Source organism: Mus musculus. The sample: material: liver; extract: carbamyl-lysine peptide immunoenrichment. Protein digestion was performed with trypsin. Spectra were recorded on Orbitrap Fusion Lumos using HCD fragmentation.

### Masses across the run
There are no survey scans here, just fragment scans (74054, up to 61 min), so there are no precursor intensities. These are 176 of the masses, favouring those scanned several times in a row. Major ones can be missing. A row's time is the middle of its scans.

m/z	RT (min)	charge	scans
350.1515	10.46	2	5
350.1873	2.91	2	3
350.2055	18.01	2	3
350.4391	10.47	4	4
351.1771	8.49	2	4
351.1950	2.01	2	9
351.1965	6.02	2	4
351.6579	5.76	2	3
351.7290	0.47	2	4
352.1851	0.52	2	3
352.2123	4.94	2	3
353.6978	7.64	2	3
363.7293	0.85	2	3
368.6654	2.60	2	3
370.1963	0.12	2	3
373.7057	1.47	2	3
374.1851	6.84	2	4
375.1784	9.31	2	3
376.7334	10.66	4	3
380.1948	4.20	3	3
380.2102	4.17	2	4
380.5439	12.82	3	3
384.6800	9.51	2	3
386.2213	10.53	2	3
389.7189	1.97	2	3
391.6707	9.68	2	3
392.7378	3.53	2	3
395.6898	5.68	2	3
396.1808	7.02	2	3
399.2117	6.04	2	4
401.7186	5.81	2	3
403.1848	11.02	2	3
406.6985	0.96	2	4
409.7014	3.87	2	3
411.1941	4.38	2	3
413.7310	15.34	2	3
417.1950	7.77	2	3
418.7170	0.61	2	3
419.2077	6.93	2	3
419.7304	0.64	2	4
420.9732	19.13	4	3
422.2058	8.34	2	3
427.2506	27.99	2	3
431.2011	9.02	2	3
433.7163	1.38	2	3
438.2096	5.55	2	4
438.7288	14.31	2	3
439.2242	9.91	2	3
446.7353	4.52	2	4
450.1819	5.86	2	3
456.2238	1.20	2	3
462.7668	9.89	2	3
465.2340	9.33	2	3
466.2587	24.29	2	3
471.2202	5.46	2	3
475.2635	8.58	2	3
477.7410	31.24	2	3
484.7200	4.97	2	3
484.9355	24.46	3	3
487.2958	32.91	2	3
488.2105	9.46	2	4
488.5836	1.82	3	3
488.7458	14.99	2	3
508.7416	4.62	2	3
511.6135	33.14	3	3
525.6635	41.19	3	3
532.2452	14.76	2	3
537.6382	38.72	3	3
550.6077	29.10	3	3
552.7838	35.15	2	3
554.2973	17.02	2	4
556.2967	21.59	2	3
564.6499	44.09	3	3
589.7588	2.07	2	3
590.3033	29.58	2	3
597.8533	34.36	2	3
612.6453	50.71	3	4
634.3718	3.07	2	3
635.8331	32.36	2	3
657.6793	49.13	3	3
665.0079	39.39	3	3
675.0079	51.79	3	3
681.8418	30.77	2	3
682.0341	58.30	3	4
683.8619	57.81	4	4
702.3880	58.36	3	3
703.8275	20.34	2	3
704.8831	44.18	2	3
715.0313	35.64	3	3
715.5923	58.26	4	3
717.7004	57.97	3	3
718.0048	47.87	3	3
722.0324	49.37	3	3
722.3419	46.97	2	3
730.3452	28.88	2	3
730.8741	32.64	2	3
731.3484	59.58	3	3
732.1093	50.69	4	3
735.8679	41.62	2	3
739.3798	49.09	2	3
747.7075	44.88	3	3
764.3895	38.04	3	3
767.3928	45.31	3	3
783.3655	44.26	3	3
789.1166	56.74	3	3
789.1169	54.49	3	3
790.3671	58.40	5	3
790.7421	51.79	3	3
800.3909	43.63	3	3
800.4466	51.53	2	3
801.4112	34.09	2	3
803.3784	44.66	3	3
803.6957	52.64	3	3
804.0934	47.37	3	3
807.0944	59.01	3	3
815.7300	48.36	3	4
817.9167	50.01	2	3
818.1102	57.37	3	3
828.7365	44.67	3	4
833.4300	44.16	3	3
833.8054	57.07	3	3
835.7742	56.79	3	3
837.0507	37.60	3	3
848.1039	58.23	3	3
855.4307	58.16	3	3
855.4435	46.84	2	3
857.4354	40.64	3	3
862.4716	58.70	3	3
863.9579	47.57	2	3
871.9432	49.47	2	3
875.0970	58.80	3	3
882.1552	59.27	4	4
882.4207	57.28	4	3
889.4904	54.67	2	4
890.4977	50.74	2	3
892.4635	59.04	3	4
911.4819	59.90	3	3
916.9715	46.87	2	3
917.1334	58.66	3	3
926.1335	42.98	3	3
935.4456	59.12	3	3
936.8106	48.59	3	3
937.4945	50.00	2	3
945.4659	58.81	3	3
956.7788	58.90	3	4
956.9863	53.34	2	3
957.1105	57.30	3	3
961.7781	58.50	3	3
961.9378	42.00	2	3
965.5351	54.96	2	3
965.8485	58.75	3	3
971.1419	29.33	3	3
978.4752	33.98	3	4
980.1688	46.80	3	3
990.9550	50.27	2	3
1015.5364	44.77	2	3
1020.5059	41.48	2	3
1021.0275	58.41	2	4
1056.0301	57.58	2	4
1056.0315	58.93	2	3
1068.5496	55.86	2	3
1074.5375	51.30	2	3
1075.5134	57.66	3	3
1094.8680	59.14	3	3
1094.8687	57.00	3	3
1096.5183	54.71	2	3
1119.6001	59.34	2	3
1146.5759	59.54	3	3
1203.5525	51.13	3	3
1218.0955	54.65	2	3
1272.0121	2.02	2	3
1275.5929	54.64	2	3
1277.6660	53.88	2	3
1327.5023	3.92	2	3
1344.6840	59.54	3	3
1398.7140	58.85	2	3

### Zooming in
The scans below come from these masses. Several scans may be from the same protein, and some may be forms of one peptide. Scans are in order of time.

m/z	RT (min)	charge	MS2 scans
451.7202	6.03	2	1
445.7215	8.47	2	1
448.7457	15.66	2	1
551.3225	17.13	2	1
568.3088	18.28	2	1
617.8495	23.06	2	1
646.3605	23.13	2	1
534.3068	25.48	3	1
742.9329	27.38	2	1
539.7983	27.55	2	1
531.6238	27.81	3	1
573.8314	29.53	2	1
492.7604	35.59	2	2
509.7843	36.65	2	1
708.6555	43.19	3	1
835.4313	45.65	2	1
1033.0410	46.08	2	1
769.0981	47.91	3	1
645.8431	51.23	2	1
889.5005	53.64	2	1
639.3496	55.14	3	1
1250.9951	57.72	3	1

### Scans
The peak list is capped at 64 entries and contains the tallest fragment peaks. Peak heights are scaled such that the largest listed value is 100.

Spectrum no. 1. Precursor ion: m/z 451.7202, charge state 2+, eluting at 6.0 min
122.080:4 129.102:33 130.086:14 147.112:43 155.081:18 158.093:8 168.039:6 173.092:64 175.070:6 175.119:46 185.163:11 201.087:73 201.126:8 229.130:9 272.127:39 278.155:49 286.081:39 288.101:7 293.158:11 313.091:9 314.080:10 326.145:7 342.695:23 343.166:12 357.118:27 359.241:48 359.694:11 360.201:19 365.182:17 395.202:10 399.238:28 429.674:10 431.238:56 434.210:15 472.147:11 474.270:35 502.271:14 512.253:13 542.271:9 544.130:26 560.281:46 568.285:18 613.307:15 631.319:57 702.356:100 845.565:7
First choice: AEAAEAANR
Probability correct: 99%
Source protein: Guanylate-binding protein 2 (Gbp2, Q9Z0E6) (or a close relative)
Assignments: 175.119 -> y1; 360.201 -> y3; 431.238 -> y4; 560.281 -> y5; 631.319 -> y6; 702.356 -> y7; 201.087 -> b2; 272.127 -> b3; 343.166 -> b4; 158.093 -> y1-NH3; 542.271 -> y5-H2O; 613.307 -> y6-H2O; 173.092 -> a2

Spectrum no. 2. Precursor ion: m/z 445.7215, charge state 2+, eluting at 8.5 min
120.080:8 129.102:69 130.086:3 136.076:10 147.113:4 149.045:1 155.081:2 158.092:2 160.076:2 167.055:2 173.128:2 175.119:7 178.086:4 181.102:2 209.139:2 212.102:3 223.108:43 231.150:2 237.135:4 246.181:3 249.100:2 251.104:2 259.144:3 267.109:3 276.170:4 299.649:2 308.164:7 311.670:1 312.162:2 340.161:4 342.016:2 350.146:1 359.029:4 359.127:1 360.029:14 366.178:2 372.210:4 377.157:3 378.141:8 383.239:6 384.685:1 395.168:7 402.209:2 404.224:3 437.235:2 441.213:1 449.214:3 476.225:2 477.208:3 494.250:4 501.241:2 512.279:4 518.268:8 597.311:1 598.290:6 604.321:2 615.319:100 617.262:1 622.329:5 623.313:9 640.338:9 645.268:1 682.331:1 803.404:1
First choice: SYQEHVK
Probability correct: 99%
Source protein: Guanylate-binding protein 2 (Gbp2, Q9Z0E6)
Assignments: 147.113 -> y1; 246.181 -> y2; 383.239 -> y3; 512.279 -> y4; 640.338 -> y5; 803.404 -> y6; 402.209 -> y6 2+; 251.104 -> b2; 645.268 -> b5; 129.102 -> y1-H2O; 130.086 -> y1-NH3; 622.329 -> y5-H2O; 623.313 -> y5-NH3; 311.670 -> y5-H2O 2+; 312.162 -> y5-NH3 2+; 223.108 -> a2; 617.262 -> a5; 366.178 -> internal-EHV; 377.157 -> internal-QEH-H2O; 395.168 -> internal-QEH; 136.076 -> immonium Y

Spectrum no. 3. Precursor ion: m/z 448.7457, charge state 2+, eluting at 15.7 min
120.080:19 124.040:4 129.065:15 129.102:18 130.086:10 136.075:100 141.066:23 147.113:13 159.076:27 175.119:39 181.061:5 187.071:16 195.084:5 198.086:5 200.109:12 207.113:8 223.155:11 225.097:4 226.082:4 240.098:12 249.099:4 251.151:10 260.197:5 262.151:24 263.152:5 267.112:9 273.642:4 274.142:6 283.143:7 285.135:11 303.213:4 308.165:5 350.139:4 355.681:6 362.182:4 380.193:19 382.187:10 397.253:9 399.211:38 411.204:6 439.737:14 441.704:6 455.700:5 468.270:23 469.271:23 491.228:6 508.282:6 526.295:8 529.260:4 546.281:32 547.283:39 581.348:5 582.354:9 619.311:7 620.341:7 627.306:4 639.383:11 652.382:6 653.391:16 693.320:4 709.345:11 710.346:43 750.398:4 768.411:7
First choice: EQLEHIK
Probability correct: 60%
Other possibilities: QEIEHLK [25%]
The evidence is split between these peptides.
Assignments under the best match: 147.113 -> y1; 260.197 -> y2; 397.253 -> y3; 526.295 -> y4; 639.383 -> y5; 129.102 -> y1-H2O; 130.086 -> y1-NH3; 508.282 -> y4-H2O; 240.098 -> b2-H2O; 439.737 -> precursor-H2O 2+

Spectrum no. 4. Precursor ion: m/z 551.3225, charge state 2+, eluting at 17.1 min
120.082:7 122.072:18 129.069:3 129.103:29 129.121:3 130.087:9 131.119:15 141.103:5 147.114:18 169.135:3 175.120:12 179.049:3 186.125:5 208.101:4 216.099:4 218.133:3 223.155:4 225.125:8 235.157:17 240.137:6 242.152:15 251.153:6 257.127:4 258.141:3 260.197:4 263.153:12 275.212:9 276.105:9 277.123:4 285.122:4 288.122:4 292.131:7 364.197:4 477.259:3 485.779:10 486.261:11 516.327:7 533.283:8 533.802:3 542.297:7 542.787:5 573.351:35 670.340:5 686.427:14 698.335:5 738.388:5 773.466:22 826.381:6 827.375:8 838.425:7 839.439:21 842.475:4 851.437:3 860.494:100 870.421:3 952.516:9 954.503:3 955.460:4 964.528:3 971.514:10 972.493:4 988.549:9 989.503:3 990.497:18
First choice: IQSSLGGK(cam)VR
Probability correct: 70%
Source protein: Long-chain-fatty-acid--CoA ligase 1 (Acsl1, P41216), if the peptide is right
Assignments: 175.120 -> y1; 516.327 -> y4; 573.351 -> y5; 686.427 -> y6; 773.466 -> y7; 860.494 -> y8; 988.549 -> y9; 242.152 -> b2; 842.475 -> y8-H2O; 971.514 -> y9-NH3; 485.779 -> y9-H2O 2+; 486.261 -> y9-NH3 2+; 225.125 -> b2-NH3; 216.099 -> internal-QS

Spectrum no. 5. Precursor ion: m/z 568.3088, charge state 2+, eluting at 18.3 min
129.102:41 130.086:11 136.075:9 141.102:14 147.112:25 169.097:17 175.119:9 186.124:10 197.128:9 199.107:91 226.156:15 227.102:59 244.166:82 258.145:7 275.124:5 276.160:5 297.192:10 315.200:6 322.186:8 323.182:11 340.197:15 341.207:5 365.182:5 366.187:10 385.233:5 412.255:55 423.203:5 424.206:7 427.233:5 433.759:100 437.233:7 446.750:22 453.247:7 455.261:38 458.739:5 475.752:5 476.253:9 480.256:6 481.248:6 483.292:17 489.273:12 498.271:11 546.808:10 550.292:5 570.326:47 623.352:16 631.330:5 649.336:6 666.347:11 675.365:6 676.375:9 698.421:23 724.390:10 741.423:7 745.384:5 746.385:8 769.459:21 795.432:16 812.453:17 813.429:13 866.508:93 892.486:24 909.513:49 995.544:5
First choice: no reliable match

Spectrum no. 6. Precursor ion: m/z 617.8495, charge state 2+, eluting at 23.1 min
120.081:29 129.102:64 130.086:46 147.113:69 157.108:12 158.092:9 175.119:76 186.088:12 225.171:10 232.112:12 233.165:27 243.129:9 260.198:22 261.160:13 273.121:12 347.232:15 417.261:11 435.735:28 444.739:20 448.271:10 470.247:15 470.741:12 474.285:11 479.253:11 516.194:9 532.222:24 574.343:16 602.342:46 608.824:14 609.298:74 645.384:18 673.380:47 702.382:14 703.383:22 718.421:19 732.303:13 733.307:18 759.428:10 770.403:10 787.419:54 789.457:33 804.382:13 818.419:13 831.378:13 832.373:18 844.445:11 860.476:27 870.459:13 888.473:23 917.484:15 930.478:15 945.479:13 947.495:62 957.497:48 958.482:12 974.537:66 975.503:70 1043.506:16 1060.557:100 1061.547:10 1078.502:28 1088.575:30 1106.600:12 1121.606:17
First choice: RIFGQANTSLK
Probability correct: 99%
Source protein: Long-chain-fatty-acid--CoA ligase 1 (Acsl1, P41216)
Assignments: 147.113 -> y1; 260.198 -> y2; 347.232 -> y3; 448.271 -> y4; 417.261 -> b3; 474.285 -> b4; 602.342 -> b5; 673.380 -> b6; 787.419 -> b7; 888.473 -> b8; 444.739 -> b8 2+; 975.503 -> b9; 1088.575 -> b10; 129.102 -> y1-H2O; 130.086 -> y1-NH3; 947.495 -> y9-H2O; 1061.547 -> y10-NH3; 770.403 -> b7-NH3; 870.459 -> b8-H2O; 435.735 -> b8-H2O 2+; 957.497 -> b9-H2O; 958.482 -> b9-NH3; 479.253 -> b9-H2O 2+; 574.343 -> a5; 645.384 -> a6; 759.428 -> a7; 860.476 -> a8; 158.092 -> internal-GQ-CO; 186.088 -> internal-GQ; 233.165 -> internal-IF-CO; 261.160 -> internal-IF; 120.081 -> immonium F

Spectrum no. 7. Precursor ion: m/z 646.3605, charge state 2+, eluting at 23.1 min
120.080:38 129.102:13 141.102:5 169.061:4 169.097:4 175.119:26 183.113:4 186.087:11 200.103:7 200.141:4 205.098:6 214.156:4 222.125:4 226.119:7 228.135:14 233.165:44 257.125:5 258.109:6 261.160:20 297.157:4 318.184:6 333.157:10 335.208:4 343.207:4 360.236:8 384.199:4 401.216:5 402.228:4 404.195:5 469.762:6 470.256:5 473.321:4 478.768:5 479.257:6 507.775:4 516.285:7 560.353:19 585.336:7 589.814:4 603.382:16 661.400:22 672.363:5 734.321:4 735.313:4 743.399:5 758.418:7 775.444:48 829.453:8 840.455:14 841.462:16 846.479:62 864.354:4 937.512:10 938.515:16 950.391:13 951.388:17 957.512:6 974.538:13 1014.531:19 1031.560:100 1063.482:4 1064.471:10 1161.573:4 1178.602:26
First choice: IFGQANTSLK(cam)R
Probability correct: 90%
Source protein: Long-chain-fatty-acid--CoA ligase 1 (Acsl1, P41216)
Assignments: 175.119 -> y1; 360.236 -> y2; 473.321 -> y3; 560.353 -> y4; 661.400 -> y5; 775.444 -> y6; 846.479 -> y7; 974.538 -> y8; 1031.560 -> y9; 516.285 -> y9 2+; 589.814 -> y10 2+; 261.160 -> b2; 318.184 -> b3; 343.207 -> y2-NH3; 758.418 -> y6-NH3; 829.453 -> y7-NH3; 957.512 -> y8-NH3; 478.768 -> y8-H2O 2+; 479.257 -> y8-NH3 2+; 1014.531 -> y9-NH3; 507.775 -> y9-NH3 2+; 233.165 -> a2; 186.087 -> internal-GQ; 200.103 -> internal-QA; 205.098 -> internal-FG; 257.125 -> internal-GQA; 333.157 -> internal-FGQ; 404.195 -> internal-FGQA; 120.080 -> immonium F

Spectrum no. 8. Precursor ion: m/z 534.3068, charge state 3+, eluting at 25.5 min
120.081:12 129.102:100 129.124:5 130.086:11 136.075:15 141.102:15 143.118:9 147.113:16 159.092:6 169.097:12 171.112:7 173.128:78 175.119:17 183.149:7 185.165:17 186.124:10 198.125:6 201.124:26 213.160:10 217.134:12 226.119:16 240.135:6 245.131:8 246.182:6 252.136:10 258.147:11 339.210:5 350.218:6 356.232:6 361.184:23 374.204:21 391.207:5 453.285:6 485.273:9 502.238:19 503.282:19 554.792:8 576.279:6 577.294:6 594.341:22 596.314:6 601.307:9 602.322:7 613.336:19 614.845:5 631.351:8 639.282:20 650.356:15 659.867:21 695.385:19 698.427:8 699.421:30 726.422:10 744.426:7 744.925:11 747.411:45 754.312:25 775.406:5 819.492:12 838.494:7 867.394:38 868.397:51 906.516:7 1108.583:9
First choice: LGK(cam)EAGLKPFEQVK
Probability correct: 65%
Source protein: Long-chain-fatty-acid--CoA ligase 1 (Acsl1, P41216), if the peptide is right
Assignments: 147.113 -> y1; 246.182 -> y2; 503.282 -> y4; 650.356 -> y5; 747.411 -> y6; 374.204 -> y6 2+; 744.426 -> y13 2+; 171.112 -> b2; 356.232 -> b3; 485.273 -> b4; 613.336 -> b6; 726.422 -> b7; 129.102 -> y1-H2O; 130.086 -> y1-NH3; 596.314 -> b6-NH3; 143.118 -> a2; 698.427 -> a7; 120.081 -> immonium F; 744.925 -> y13 2+ isotope

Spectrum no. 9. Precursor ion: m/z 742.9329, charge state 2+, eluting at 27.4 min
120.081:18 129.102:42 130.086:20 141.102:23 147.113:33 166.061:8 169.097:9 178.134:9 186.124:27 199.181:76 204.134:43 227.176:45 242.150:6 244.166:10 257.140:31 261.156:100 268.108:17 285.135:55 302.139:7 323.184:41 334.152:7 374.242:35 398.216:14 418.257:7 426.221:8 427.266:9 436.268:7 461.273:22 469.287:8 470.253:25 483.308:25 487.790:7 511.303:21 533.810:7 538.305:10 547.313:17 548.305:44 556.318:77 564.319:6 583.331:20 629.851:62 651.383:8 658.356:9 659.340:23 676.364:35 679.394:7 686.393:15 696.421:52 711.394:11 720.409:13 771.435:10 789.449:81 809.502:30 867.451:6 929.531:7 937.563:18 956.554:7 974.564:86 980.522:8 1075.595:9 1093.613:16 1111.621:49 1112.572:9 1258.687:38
First choice: LIFHK(cam)IQSSLGGK
Probability correct: 90%
Source protein: Long-chain-fatty-acid--CoA ligase 1 (Acsl1, P41216)
Assignments: 147.113 -> y1; 204.134 -> y2; 261.156 -> y3; 461.273 -> y5; 548.305 -> y6; 676.364 -> y7; 789.449 -> y8; 974.564 -> y9; 487.790 -> y9 2+; 1258.687 -> y11; 629.851 -> y11 2+; 686.393 -> y12 2+; 227.176 -> b2; 374.242 -> b3; 511.303 -> b4; 696.421 -> b5; 809.502 -> b6; 937.563 -> b7; 469.287 -> b7 2+; 1111.621 -> b9; 556.318 -> b9 2+; 129.102 -> y1-H2O; 130.086 -> y1-NH3; 186.124 -> y2-H2O; 658.356 -> y7-H2O; 659.340 -> y7-NH3; 771.435 -> y8-H2O; 956.554 -> y9-H2O; 679.394 -> b5-NH3; 1093.613 -> b9-H2O; 547.313 -> b9-H2O 2+; 199.181 -> a2; 483.308 -> a4; 242.150 -> internal-IQ; 257.140 -> internal-FH-CO; 285.135 -> internal-FH; 323.184 -> internal-HK(cam); 398.216 -> internal-IFH; 427.266 -> internal-K(cam)IQ; 436.268 -> internal-HK(cam)I; 470.253 -> internal-FHK(cam); 120.081 -> immonium F

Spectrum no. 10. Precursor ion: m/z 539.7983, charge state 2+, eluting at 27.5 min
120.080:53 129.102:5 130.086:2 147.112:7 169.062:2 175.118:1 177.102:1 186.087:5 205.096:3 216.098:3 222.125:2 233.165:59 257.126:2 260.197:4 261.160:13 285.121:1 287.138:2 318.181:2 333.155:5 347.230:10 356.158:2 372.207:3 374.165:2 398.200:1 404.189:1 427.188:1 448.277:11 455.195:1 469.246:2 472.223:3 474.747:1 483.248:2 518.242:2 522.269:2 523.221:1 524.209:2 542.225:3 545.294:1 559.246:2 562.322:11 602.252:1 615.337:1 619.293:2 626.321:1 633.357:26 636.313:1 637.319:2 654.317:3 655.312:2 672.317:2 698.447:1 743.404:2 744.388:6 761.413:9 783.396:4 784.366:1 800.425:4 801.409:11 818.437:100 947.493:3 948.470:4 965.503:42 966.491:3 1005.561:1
Compared with scan 6, this peptide measures about 156.10 Da lighter. The peaks in common include scan 6's y1, y2, y3 and y4. Shifted by that mass: scan 6's b3 to 261.160 (b2 here), b4 to 318.181 (b3 here).
First choice: IFGQANTSLK
Probability correct: 99%
Source protein: Long-chain-fatty-acid--CoA ligase 1 (Acsl1, P41216)
Assignments: 147.112 -> y1; 260.197 -> y2; 347.230 -> y3; 448.277 -> y4; 562.322 -> y5; 633.357 -> y6; 761.413 -> y7; 818.437 -> y8; 965.503 -> y9; 261.160 -> b2; 318.181 -> b3; 129.102 -> y1-H2O; 130.086 -> y1-NH3; 545.294 -> y5-NH3; 615.337 -> y6-H2O; 743.404 -> y7-H2O; 744.388 -> y7-NH3; 372.207 -> y7-H2O 2+; 800.425 -> y8-H2O; 801.409 -> y8-NH3; 947.493 -> y9-H2O; 948.470 -> y9-NH3; 474.747 -> y9-NH3 2+; 233.165 -> a2; 177.102 -> internal-FG-CO; 186.087 -> internal-GQ; 205.096 -> internal-FG; 216.098 -> internal-NT; 257.126 -> internal-GQA; 287.138 -> internal-ANT; 333.155 -> internal-FGQ; 374.165 -> internal-ANTS; 120.080 -> immonium F

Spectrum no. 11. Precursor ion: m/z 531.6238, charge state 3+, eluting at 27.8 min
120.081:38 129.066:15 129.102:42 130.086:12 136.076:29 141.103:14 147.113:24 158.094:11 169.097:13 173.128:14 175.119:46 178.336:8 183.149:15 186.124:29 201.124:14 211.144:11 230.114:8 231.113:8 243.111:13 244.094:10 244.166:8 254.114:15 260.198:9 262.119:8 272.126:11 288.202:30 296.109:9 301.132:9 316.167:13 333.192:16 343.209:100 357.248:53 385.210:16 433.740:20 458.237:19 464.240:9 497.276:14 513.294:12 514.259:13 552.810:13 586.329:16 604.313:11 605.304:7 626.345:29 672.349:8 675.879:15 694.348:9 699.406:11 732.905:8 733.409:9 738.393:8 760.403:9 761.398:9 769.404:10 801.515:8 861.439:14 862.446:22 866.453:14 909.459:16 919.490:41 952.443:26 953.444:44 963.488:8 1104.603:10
First choice: GANVFK(cam)GYLKDPAR
Probability correct: 75%
Source protein: Long-chain-fatty-acid--CoA ligase 1 (Acsl1, P41216), if the peptide is right
Assignments: 175.119 -> y1; 343.209 -> y3; 458.237 -> y4; 586.329 -> y5; 699.406 -> y6; 919.490 -> y8; 1104.603 -> y9; 552.810 -> y9 2+; 626.345 -> y10 2+; 675.879 -> y11 2+; 732.905 -> y12 2+; 129.066 -> b2; 243.111 -> b3; 158.094 -> y1-NH3; 120.081 -> immonium F; 136.076 -> immonium Y; 733.409 -> y12 2+ isotope

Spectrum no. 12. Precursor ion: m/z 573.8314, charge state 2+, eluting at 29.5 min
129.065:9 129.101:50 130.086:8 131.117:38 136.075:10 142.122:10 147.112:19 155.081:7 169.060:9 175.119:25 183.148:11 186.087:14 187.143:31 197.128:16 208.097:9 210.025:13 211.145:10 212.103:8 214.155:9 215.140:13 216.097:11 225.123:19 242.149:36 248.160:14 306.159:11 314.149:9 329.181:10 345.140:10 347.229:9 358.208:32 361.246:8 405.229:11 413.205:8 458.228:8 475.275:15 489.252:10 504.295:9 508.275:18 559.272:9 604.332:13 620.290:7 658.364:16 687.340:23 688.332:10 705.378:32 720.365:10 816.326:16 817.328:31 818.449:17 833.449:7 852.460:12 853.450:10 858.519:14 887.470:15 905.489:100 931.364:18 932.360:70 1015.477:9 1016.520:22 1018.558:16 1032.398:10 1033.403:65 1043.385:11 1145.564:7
First choice: KC(cam)GVEIISLK
Probability correct: 90%
Source protein: Long-chain-fatty-acid--CoA ligase 1 (Acsl1, P41216)
Assignments: 147.112 -> y1; 347.229 -> y3; 858.519 -> y8; 1018.558 -> y9; 687.340 -> b6; 887.470 -> b8; 129.101 -> y1-H2O; 130.086 -> y1-NH3

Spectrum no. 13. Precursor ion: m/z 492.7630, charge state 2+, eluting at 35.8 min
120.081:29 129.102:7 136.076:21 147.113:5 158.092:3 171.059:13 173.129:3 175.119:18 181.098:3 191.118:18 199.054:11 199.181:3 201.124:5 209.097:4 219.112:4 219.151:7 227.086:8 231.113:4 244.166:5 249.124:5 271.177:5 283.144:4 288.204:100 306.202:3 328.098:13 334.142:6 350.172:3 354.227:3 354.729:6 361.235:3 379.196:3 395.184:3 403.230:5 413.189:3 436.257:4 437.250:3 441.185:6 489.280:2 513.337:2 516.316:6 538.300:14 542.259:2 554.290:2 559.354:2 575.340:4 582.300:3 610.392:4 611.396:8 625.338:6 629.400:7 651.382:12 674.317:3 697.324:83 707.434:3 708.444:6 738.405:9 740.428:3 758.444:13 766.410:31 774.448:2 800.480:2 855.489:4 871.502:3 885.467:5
First choice: unknown

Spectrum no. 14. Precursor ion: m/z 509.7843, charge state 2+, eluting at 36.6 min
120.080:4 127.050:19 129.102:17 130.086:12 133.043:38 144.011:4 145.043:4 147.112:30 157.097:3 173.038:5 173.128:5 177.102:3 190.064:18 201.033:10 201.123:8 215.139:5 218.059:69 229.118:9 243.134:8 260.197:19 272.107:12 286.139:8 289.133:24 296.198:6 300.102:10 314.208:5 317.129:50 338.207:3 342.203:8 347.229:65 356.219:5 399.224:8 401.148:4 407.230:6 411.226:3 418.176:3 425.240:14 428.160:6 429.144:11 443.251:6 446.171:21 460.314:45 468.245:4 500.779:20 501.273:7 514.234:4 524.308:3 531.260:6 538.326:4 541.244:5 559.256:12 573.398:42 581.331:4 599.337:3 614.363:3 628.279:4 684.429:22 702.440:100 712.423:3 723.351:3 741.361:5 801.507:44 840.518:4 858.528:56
Against scan 12, this peptide measures about 128.09 Da lighter. Recurring here: scan 12's y1, y3 and y8. Shifted by that mass: scan 12's b6 to 559.256 (b5 here).
First choice: C(cam)GVEIISLK
Probability correct: 99%
Source protein: Long-chain-fatty-acid--CoA ligase 1 (Acsl1, P41216)
Assignments: 147.112 -> y1; 260.197 -> y2; 347.229 -> y3; 460.314 -> y4; 573.398 -> y5; 702.440 -> y6; 801.507 -> y7; 858.528 -> y8; 218.059 -> b2; 317.129 -> b3; 446.171 -> b4; 559.256 -> b5; 129.102 -> y1-H2O; 130.086 -> y1-NH3; 684.429 -> y6-H2O; 840.518 -> y8-H2O; 428.160 -> b4-H2O; 541.244 -> b5-H2O; 741.361 -> b7-H2O; 133.043 -> a1; 190.064 -> a2; 289.133 -> a3; 418.176 -> a4; 531.260 -> a5; 500.779 -> precursor-H2O 2+; 501.273 -> precursor-NH3 2+; 157.097 -> internal-GV; 173.128 -> internal-IS-CO; 201.123 -> internal-IS; 215.139 -> internal-EI-CO; 229.118 -> internal-VE; 243.134 -> internal-EI; 286.139 -> internal-GVE; 296.198 -> internal-IIS-H2O; 314.208 -> internal-IIS; 338.207 -> internal-EII-H2O; 342.203 -> internal-VEI; 356.219 -> internal-EII; 399.224 -> internal-GVEI; 443.251 -> internal-EIIS

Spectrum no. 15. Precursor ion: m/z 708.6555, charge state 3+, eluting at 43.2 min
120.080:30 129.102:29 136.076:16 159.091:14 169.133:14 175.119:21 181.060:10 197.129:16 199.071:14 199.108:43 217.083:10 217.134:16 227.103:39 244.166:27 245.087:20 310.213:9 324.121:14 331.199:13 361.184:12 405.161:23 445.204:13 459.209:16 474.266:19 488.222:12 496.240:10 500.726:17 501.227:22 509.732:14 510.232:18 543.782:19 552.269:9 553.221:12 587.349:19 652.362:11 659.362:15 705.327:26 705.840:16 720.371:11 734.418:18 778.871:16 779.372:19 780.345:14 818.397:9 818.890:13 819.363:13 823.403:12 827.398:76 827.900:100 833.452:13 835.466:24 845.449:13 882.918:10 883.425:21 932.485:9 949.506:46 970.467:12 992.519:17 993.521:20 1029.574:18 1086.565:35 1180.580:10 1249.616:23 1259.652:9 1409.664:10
First choice: EDPEPFC(cam)YHNTFLLADR
Probability correct: 99%
Source protein: Secernin-2 (Scrn2, Q8VCA8)
Assignments: 175.119 -> y1; 361.184 -> y3; 474.266 -> y4; 587.349 -> y5; 734.418 -> y6; 835.466 -> y7; 949.506 -> y8; 1086.565 -> y9; 543.782 -> y9 2+; 1249.616 -> y10; 1409.664 -> y11; 705.327 -> y11 2+; 778.871 -> y12 2+; 827.398 -> y13 2+; 932.485 -> y8-NH3; 818.397 -> y13-H2O 2+; 818.890 -> y13-NH3 2+; 882.918 -> y14-H2O 2+; 324.121 -> b3-H2O; 217.083 -> a2; 405.161 -> internal-PFC(cam); 120.080 -> immonium F; 136.076 -> immonium Y; 779.372 -> y12 2+ isotope; 827.900 -> y13 2+ isotope

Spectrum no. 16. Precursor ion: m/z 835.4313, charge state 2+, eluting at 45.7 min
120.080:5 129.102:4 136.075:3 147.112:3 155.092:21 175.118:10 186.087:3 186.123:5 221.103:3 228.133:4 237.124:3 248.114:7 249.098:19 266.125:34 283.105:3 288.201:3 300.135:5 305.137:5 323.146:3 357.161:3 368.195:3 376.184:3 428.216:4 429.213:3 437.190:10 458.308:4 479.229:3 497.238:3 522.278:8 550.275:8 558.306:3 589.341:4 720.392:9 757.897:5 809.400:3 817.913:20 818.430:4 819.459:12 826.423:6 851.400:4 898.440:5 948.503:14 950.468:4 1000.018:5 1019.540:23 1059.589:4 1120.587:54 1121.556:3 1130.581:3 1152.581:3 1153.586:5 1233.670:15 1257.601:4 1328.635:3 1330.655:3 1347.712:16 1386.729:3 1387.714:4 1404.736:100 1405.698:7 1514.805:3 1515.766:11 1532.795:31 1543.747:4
First choice: HQGNITAEVMMGILR
Probability correct: 99%
Source protein: Secernin-2 (Scrn2, Q8VCA8)
Assignments: 175.118 -> y1; 288.201 -> y2; 458.308 -> y4; 720.392 -> y6; 819.459 -> y7; 948.503 -> y8; 1019.540 -> y9; 1120.587 -> y10; 1233.670 -> y11; 1347.712 -> y12; 1404.736 -> y13; 1532.795 -> y14; 266.125 -> b2; 323.146 -> b3; 437.190 -> b4; 550.275 -> b5; 851.400 -> b8; 950.468 -> b9; 1386.729 -> y13-H2O; 1387.714 -> y13-NH3; 1515.766 -> y14-NH3; 757.897 -> y14-H2O 2+; 248.114 -> b2-H2O; 249.098 -> b2-NH3; 305.137 -> b3-H2O; 522.278 -> a5; 826.423 -> precursor-H2O 2+; 186.087 -> internal-QG; 228.133 -> internal-NI

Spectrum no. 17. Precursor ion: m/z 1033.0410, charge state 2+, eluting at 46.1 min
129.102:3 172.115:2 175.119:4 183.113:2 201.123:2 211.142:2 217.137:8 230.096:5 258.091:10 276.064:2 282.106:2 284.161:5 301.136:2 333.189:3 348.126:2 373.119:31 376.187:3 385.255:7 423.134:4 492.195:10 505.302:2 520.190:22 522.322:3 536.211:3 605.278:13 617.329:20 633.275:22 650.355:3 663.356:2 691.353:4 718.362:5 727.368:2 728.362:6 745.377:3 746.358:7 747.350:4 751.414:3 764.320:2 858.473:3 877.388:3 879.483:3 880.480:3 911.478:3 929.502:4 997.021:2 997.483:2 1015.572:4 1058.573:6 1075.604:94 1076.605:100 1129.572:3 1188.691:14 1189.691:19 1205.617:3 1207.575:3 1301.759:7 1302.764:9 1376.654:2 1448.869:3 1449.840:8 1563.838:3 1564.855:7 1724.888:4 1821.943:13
First choice: MIPC(cam)DFLIPVQTQHPIR
Probability correct: 99%
Source protein: Glucose-6-phosphate isomerase (Gpi, P06745)
Assignments: 175.119 -> y1; 385.255 -> y3; 522.322 -> y4; 751.414 -> y6; 879.483 -> y7; 1075.604 -> y9; 1188.691 -> y10; 1301.759 -> y11; 1563.838 -> y13; 764.320 -> b6; 877.388 -> b7; 1058.573 -> y9-NH3; 217.137 -> a2; 373.119 -> internal-PC(cam)D; 376.187 -> internal-DFL; 423.134 -> internal-C(cam)DF; 691.353 -> internal-PVQTQH; 746.358 -> internal-PC(cam)DFLI; 1076.605 -> y9 isotope; 1189.691 -> y10 isotope; 1302.764 -> y11 isotope

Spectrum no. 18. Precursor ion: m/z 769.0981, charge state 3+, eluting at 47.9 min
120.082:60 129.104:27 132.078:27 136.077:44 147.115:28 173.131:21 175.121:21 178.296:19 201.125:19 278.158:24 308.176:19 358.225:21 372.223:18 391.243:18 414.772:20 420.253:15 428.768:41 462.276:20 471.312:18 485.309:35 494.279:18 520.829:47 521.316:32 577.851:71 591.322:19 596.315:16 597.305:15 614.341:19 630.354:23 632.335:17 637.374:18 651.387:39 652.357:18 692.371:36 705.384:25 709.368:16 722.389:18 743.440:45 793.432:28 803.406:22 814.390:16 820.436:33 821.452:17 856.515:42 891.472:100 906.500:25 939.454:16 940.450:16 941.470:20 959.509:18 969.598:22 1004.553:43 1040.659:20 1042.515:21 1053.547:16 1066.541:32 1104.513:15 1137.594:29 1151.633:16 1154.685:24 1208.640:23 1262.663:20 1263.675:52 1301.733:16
First choice: GLHHK(cam)ILLANFLAQTEALMK
Probability correct: 65%
Other possibilities: GLHH(cam)KILLANFLAQTEALMK [10%]
Localization is not certain.
Source protein: Glucose-6-phosphate isomerase (Gpi, P06745), if the peptide is right
Assignments under the best match: 147.115 -> y1; 278.158 -> y2; 391.243 -> y3; 462.276 -> y4; 591.322 -> y5; 692.371 -> y6; 820.436 -> y7; 891.472 -> y8; 1004.553 -> y9; 1151.633 -> y10; 308.176 -> b3; 630.354 -> b5; 743.440 -> b6; 372.223 -> b6 2+; 856.515 -> b7; 428.768 -> b7 2+; 969.598 -> b8; 485.309 -> b8 2+; 1040.659 -> b9; 520.829 -> b9 2+; 1154.685 -> b10; 577.851 -> b10 2+; 651.387 -> b11 2+; 129.104 -> y1-H2O; 803.406 -> y7-NH3; 420.253 -> b7-NH3 2+; 120.082 -> immonium F

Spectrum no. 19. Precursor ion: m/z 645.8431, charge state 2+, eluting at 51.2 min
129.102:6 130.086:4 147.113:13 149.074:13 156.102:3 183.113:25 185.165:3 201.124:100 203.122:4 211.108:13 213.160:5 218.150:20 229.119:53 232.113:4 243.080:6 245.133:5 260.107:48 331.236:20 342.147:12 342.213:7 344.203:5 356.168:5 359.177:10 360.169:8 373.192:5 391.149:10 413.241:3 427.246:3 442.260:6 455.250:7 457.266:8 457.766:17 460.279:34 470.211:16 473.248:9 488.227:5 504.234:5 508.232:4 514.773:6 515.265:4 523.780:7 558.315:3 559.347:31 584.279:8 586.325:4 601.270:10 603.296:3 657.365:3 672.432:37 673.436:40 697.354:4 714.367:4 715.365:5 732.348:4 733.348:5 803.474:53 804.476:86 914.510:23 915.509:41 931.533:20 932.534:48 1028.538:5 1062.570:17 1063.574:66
First choice: EVMQMLVELAK
Probability correct: 99%
Source protein: Glucose-6-phosphate isomerase (Gpi, P06745)
Assignments: 147.113 -> y1; 218.150 -> y2; 331.236 -> y3; 460.279 -> y4; 559.347 -> y5; 672.432 -> y6; 803.474 -> y7; 931.533 -> y8; 1062.570 -> y9; 229.119 -> b2; 732.348 -> b6; 129.102 -> y1-H2O; 130.086 -> y1-NH3; 914.510 -> y8-NH3; 457.266 -> y8-H2O 2+; 211.108 -> b2-H2O; 342.147 -> b3-H2O; 470.211 -> b4-H2O; 201.124 -> a2; 185.165 -> internal-LV-CO; 213.160 -> internal-LV; 232.113 -> internal-MQ-CO; 245.133 -> internal-ML; 260.107 -> internal-MQ; 344.203 -> internal-MLV; 359.177 -> internal-VMQ; 373.192 -> internal-QML; 391.149 -> internal-MQM; 413.241 -> internal-VELA; 473.248 -> internal-MLVE; 504.234 -> internal-MQML

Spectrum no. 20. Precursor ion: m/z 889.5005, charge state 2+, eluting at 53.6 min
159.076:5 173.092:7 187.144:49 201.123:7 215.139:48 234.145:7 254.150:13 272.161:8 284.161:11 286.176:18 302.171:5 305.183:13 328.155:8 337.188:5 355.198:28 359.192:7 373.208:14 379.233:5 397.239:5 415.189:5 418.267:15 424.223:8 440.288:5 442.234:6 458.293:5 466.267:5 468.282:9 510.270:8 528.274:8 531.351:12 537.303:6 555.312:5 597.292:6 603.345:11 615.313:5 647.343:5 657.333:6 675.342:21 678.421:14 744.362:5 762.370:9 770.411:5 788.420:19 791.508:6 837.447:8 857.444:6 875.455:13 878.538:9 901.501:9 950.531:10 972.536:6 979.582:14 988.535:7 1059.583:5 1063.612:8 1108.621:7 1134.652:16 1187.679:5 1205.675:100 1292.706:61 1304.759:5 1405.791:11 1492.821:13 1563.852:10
First choice: TLASLSPETSLFIIASK
Probability correct: 99%
Source protein: Glucose-6-phosphate isomerase (Gpi, P06745)
Assignments: 234.145 -> y2; 305.183 -> y3; 418.267 -> y4; 531.351 -> y5; 678.421 -> y6; 791.508 -> y7; 878.538 -> y8; 979.582 -> y9; 1108.621 -> y10; 1205.675 -> y11; 603.345 -> y11 2+; 1292.706 -> y12; 1405.791 -> y13; 1492.821 -> y14; 1563.852 -> y15; 215.139 -> b2; 286.176 -> b3; 373.208 -> b4; 1187.679 -> y11-H2O; 355.198 -> b4-H2O; 468.282 -> b5-H2O; 555.312 -> b6-H2O; 187.144 -> a2; 159.076 -> internal-AS; 201.123 -> internal-SL; 284.161 -> internal-TSL-H2O; 302.171 -> internal-TSL; 359.192 -> internal-ASLS
Looks chimeric with: TAVDSGIALLTNFQVTK (2+, m/z 889.49): 173.092 -> b2; 272.161 -> b3; 837.447 -> y7; 950.531 -> y8; 1063.612 -> y9; 1134.652 -> y10; 1304.759 -> y12

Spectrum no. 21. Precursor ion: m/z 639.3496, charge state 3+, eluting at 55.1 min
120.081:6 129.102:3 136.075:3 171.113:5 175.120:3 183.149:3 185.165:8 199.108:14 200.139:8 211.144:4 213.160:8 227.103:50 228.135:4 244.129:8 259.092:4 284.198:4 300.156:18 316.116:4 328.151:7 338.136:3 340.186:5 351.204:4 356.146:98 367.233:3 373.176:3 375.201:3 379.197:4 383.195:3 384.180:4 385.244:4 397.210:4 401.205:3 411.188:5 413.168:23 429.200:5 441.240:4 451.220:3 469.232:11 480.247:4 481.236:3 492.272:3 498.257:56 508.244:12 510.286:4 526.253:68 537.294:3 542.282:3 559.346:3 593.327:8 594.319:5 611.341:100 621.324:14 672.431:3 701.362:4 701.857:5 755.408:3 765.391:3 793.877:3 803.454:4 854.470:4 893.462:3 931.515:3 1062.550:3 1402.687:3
First choice: NLVNK(cam)EVMQMLVELAK
Probability correct: 30%
Source protein: Glucose-6-phosphate isomerase (Gpi, P06745), if the peptide is right
Assignments: 559.346 -> y5; 672.431 -> y6; 803.454 -> y7; 931.515 -> y8; 1062.550 -> y9; 228.135 -> b2; 441.240 -> b4; 755.408 -> b6; 854.470 -> b7; 129.102 -> y1-H2O; 200.139 -> a2

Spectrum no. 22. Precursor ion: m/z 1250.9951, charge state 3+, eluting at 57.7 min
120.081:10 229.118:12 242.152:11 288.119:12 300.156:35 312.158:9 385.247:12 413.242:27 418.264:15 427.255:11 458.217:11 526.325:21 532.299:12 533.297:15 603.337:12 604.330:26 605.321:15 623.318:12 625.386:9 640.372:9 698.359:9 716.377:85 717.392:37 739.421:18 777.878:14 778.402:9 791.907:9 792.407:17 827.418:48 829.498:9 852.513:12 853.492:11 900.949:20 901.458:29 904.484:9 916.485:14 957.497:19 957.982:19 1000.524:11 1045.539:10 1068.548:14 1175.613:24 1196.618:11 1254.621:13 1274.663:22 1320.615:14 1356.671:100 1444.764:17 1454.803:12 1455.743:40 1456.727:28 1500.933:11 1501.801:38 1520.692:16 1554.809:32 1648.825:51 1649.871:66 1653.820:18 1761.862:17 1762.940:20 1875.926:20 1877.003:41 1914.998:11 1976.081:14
First choice: SEAVAQVFVHGESLQAFLIAVVVPDVESLPSWAQK
Probability correct: 90%
Source protein: Long-chain-fatty-acid--CoA ligase 1 (Acsl1, P41216)
Assignments: 716.377 -> y6; 916.485 -> y8; 1045.539 -> y9; 1356.671 -> y12; 1455.743 -> y13; 1554.809 -> y14; 288.119 -> b3; 458.217 -> b5; 1068.548 -> b10; 1254.621 -> b12; 791.907 -> b15 2+; 1653.820 -> b16; 827.418 -> b16 2+; 900.949 -> b17 2+; 957.497 -> b18 2+; 698.359 -> y6-H2O; 242.152 -> internal-AVA; 300.156 -> internal-EAV; 312.158 -> internal-VPD; 120.081 -> immonium F; 792.407 -> b15 2+ isotope; 901.458 -> b17 2+ isotope

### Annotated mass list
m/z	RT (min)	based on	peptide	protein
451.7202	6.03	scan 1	AEAAEAANR	Gbp2 (or a close relative)
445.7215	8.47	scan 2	SYQEHVK	Gbp2
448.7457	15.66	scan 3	EQLEHIK (uncertain)	-
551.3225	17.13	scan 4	IQSSLGGK(cam)VR (uncertain)	Acsl1, if the peptide is right
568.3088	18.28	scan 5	no label	-
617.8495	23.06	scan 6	RIFGQANTSLK	Acsl1
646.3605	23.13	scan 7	IFGQANTSLK(cam)R	Acsl1
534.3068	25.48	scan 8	LGK(cam)EAGLKPFEQVK (uncertain)	Acsl1, if the peptide is right
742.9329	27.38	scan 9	LIFHK(cam)IQSSLGGK	Acsl1
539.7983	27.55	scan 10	IFGQANTSLK	Acsl1
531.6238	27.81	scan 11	GANVFK(cam)GYLKDPAR (uncertain)	Acsl1, if the peptide is right
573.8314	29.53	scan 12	KC(cam)GVEIISLK	Acsl1
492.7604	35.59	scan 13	no label	-
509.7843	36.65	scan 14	C(cam)GVEIISLK	Acsl1
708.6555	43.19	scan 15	EDPEPFC(cam)YHNTFLLADR	Scrn2
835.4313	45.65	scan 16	HQGNITAEVMMGILR	Scrn2
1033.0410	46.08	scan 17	MIPC(cam)DFLIPVQTQHPIR	Gpi
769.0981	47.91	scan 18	GLHHK(cam)ILLANFLAQTEALMK (uncertain)	Gpi, if the peptide is right
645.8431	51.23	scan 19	EVMQMLVELAK	Gpi
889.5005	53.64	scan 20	TLASLSPETSLFIIASK	Gpi
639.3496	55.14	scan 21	NLVNK(cam)EVMQMLVELAK (only a guess)	Gpi, if the peptide is right
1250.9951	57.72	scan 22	SEAVAQVFVHGESLQAFLIAVVVPDVESLPSWAQK	Acsl1

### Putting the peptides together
- Scans 1 and 2: 2 peptides of Guanylate-binding protein 2 (Gbp2, Q9Z0E6). These scans cover residues 494-502 and 521-527 of its 589 residues. 1 of the peptides could also come from a close relative.
- Scans 6, 7, 9, 10, 12, 14 and 22: 7 peptides of Long-chain-fatty-acid--CoA ligase 1 (Acsl1, P41216). These scans cover residues 241-250, 377-388, 416-428 and 581-615 of its 699 residues. Scans 4, 8 and 11 may belong here too.
- Scans 15 and 16: 2 peptides of Secernin-2 (Scrn2, Q8VCA8). These scans cover residues 150-166 and 256-270 of its 425 residues.
- Scans 17, 19 and 20: 3 peptides of Glucose-6-phosphate isomerase (Gpi, P06745). These scans cover residues 63-73, 195-211 and 401-417 of its 558 residues. Scans 18 and 21 may belong here too.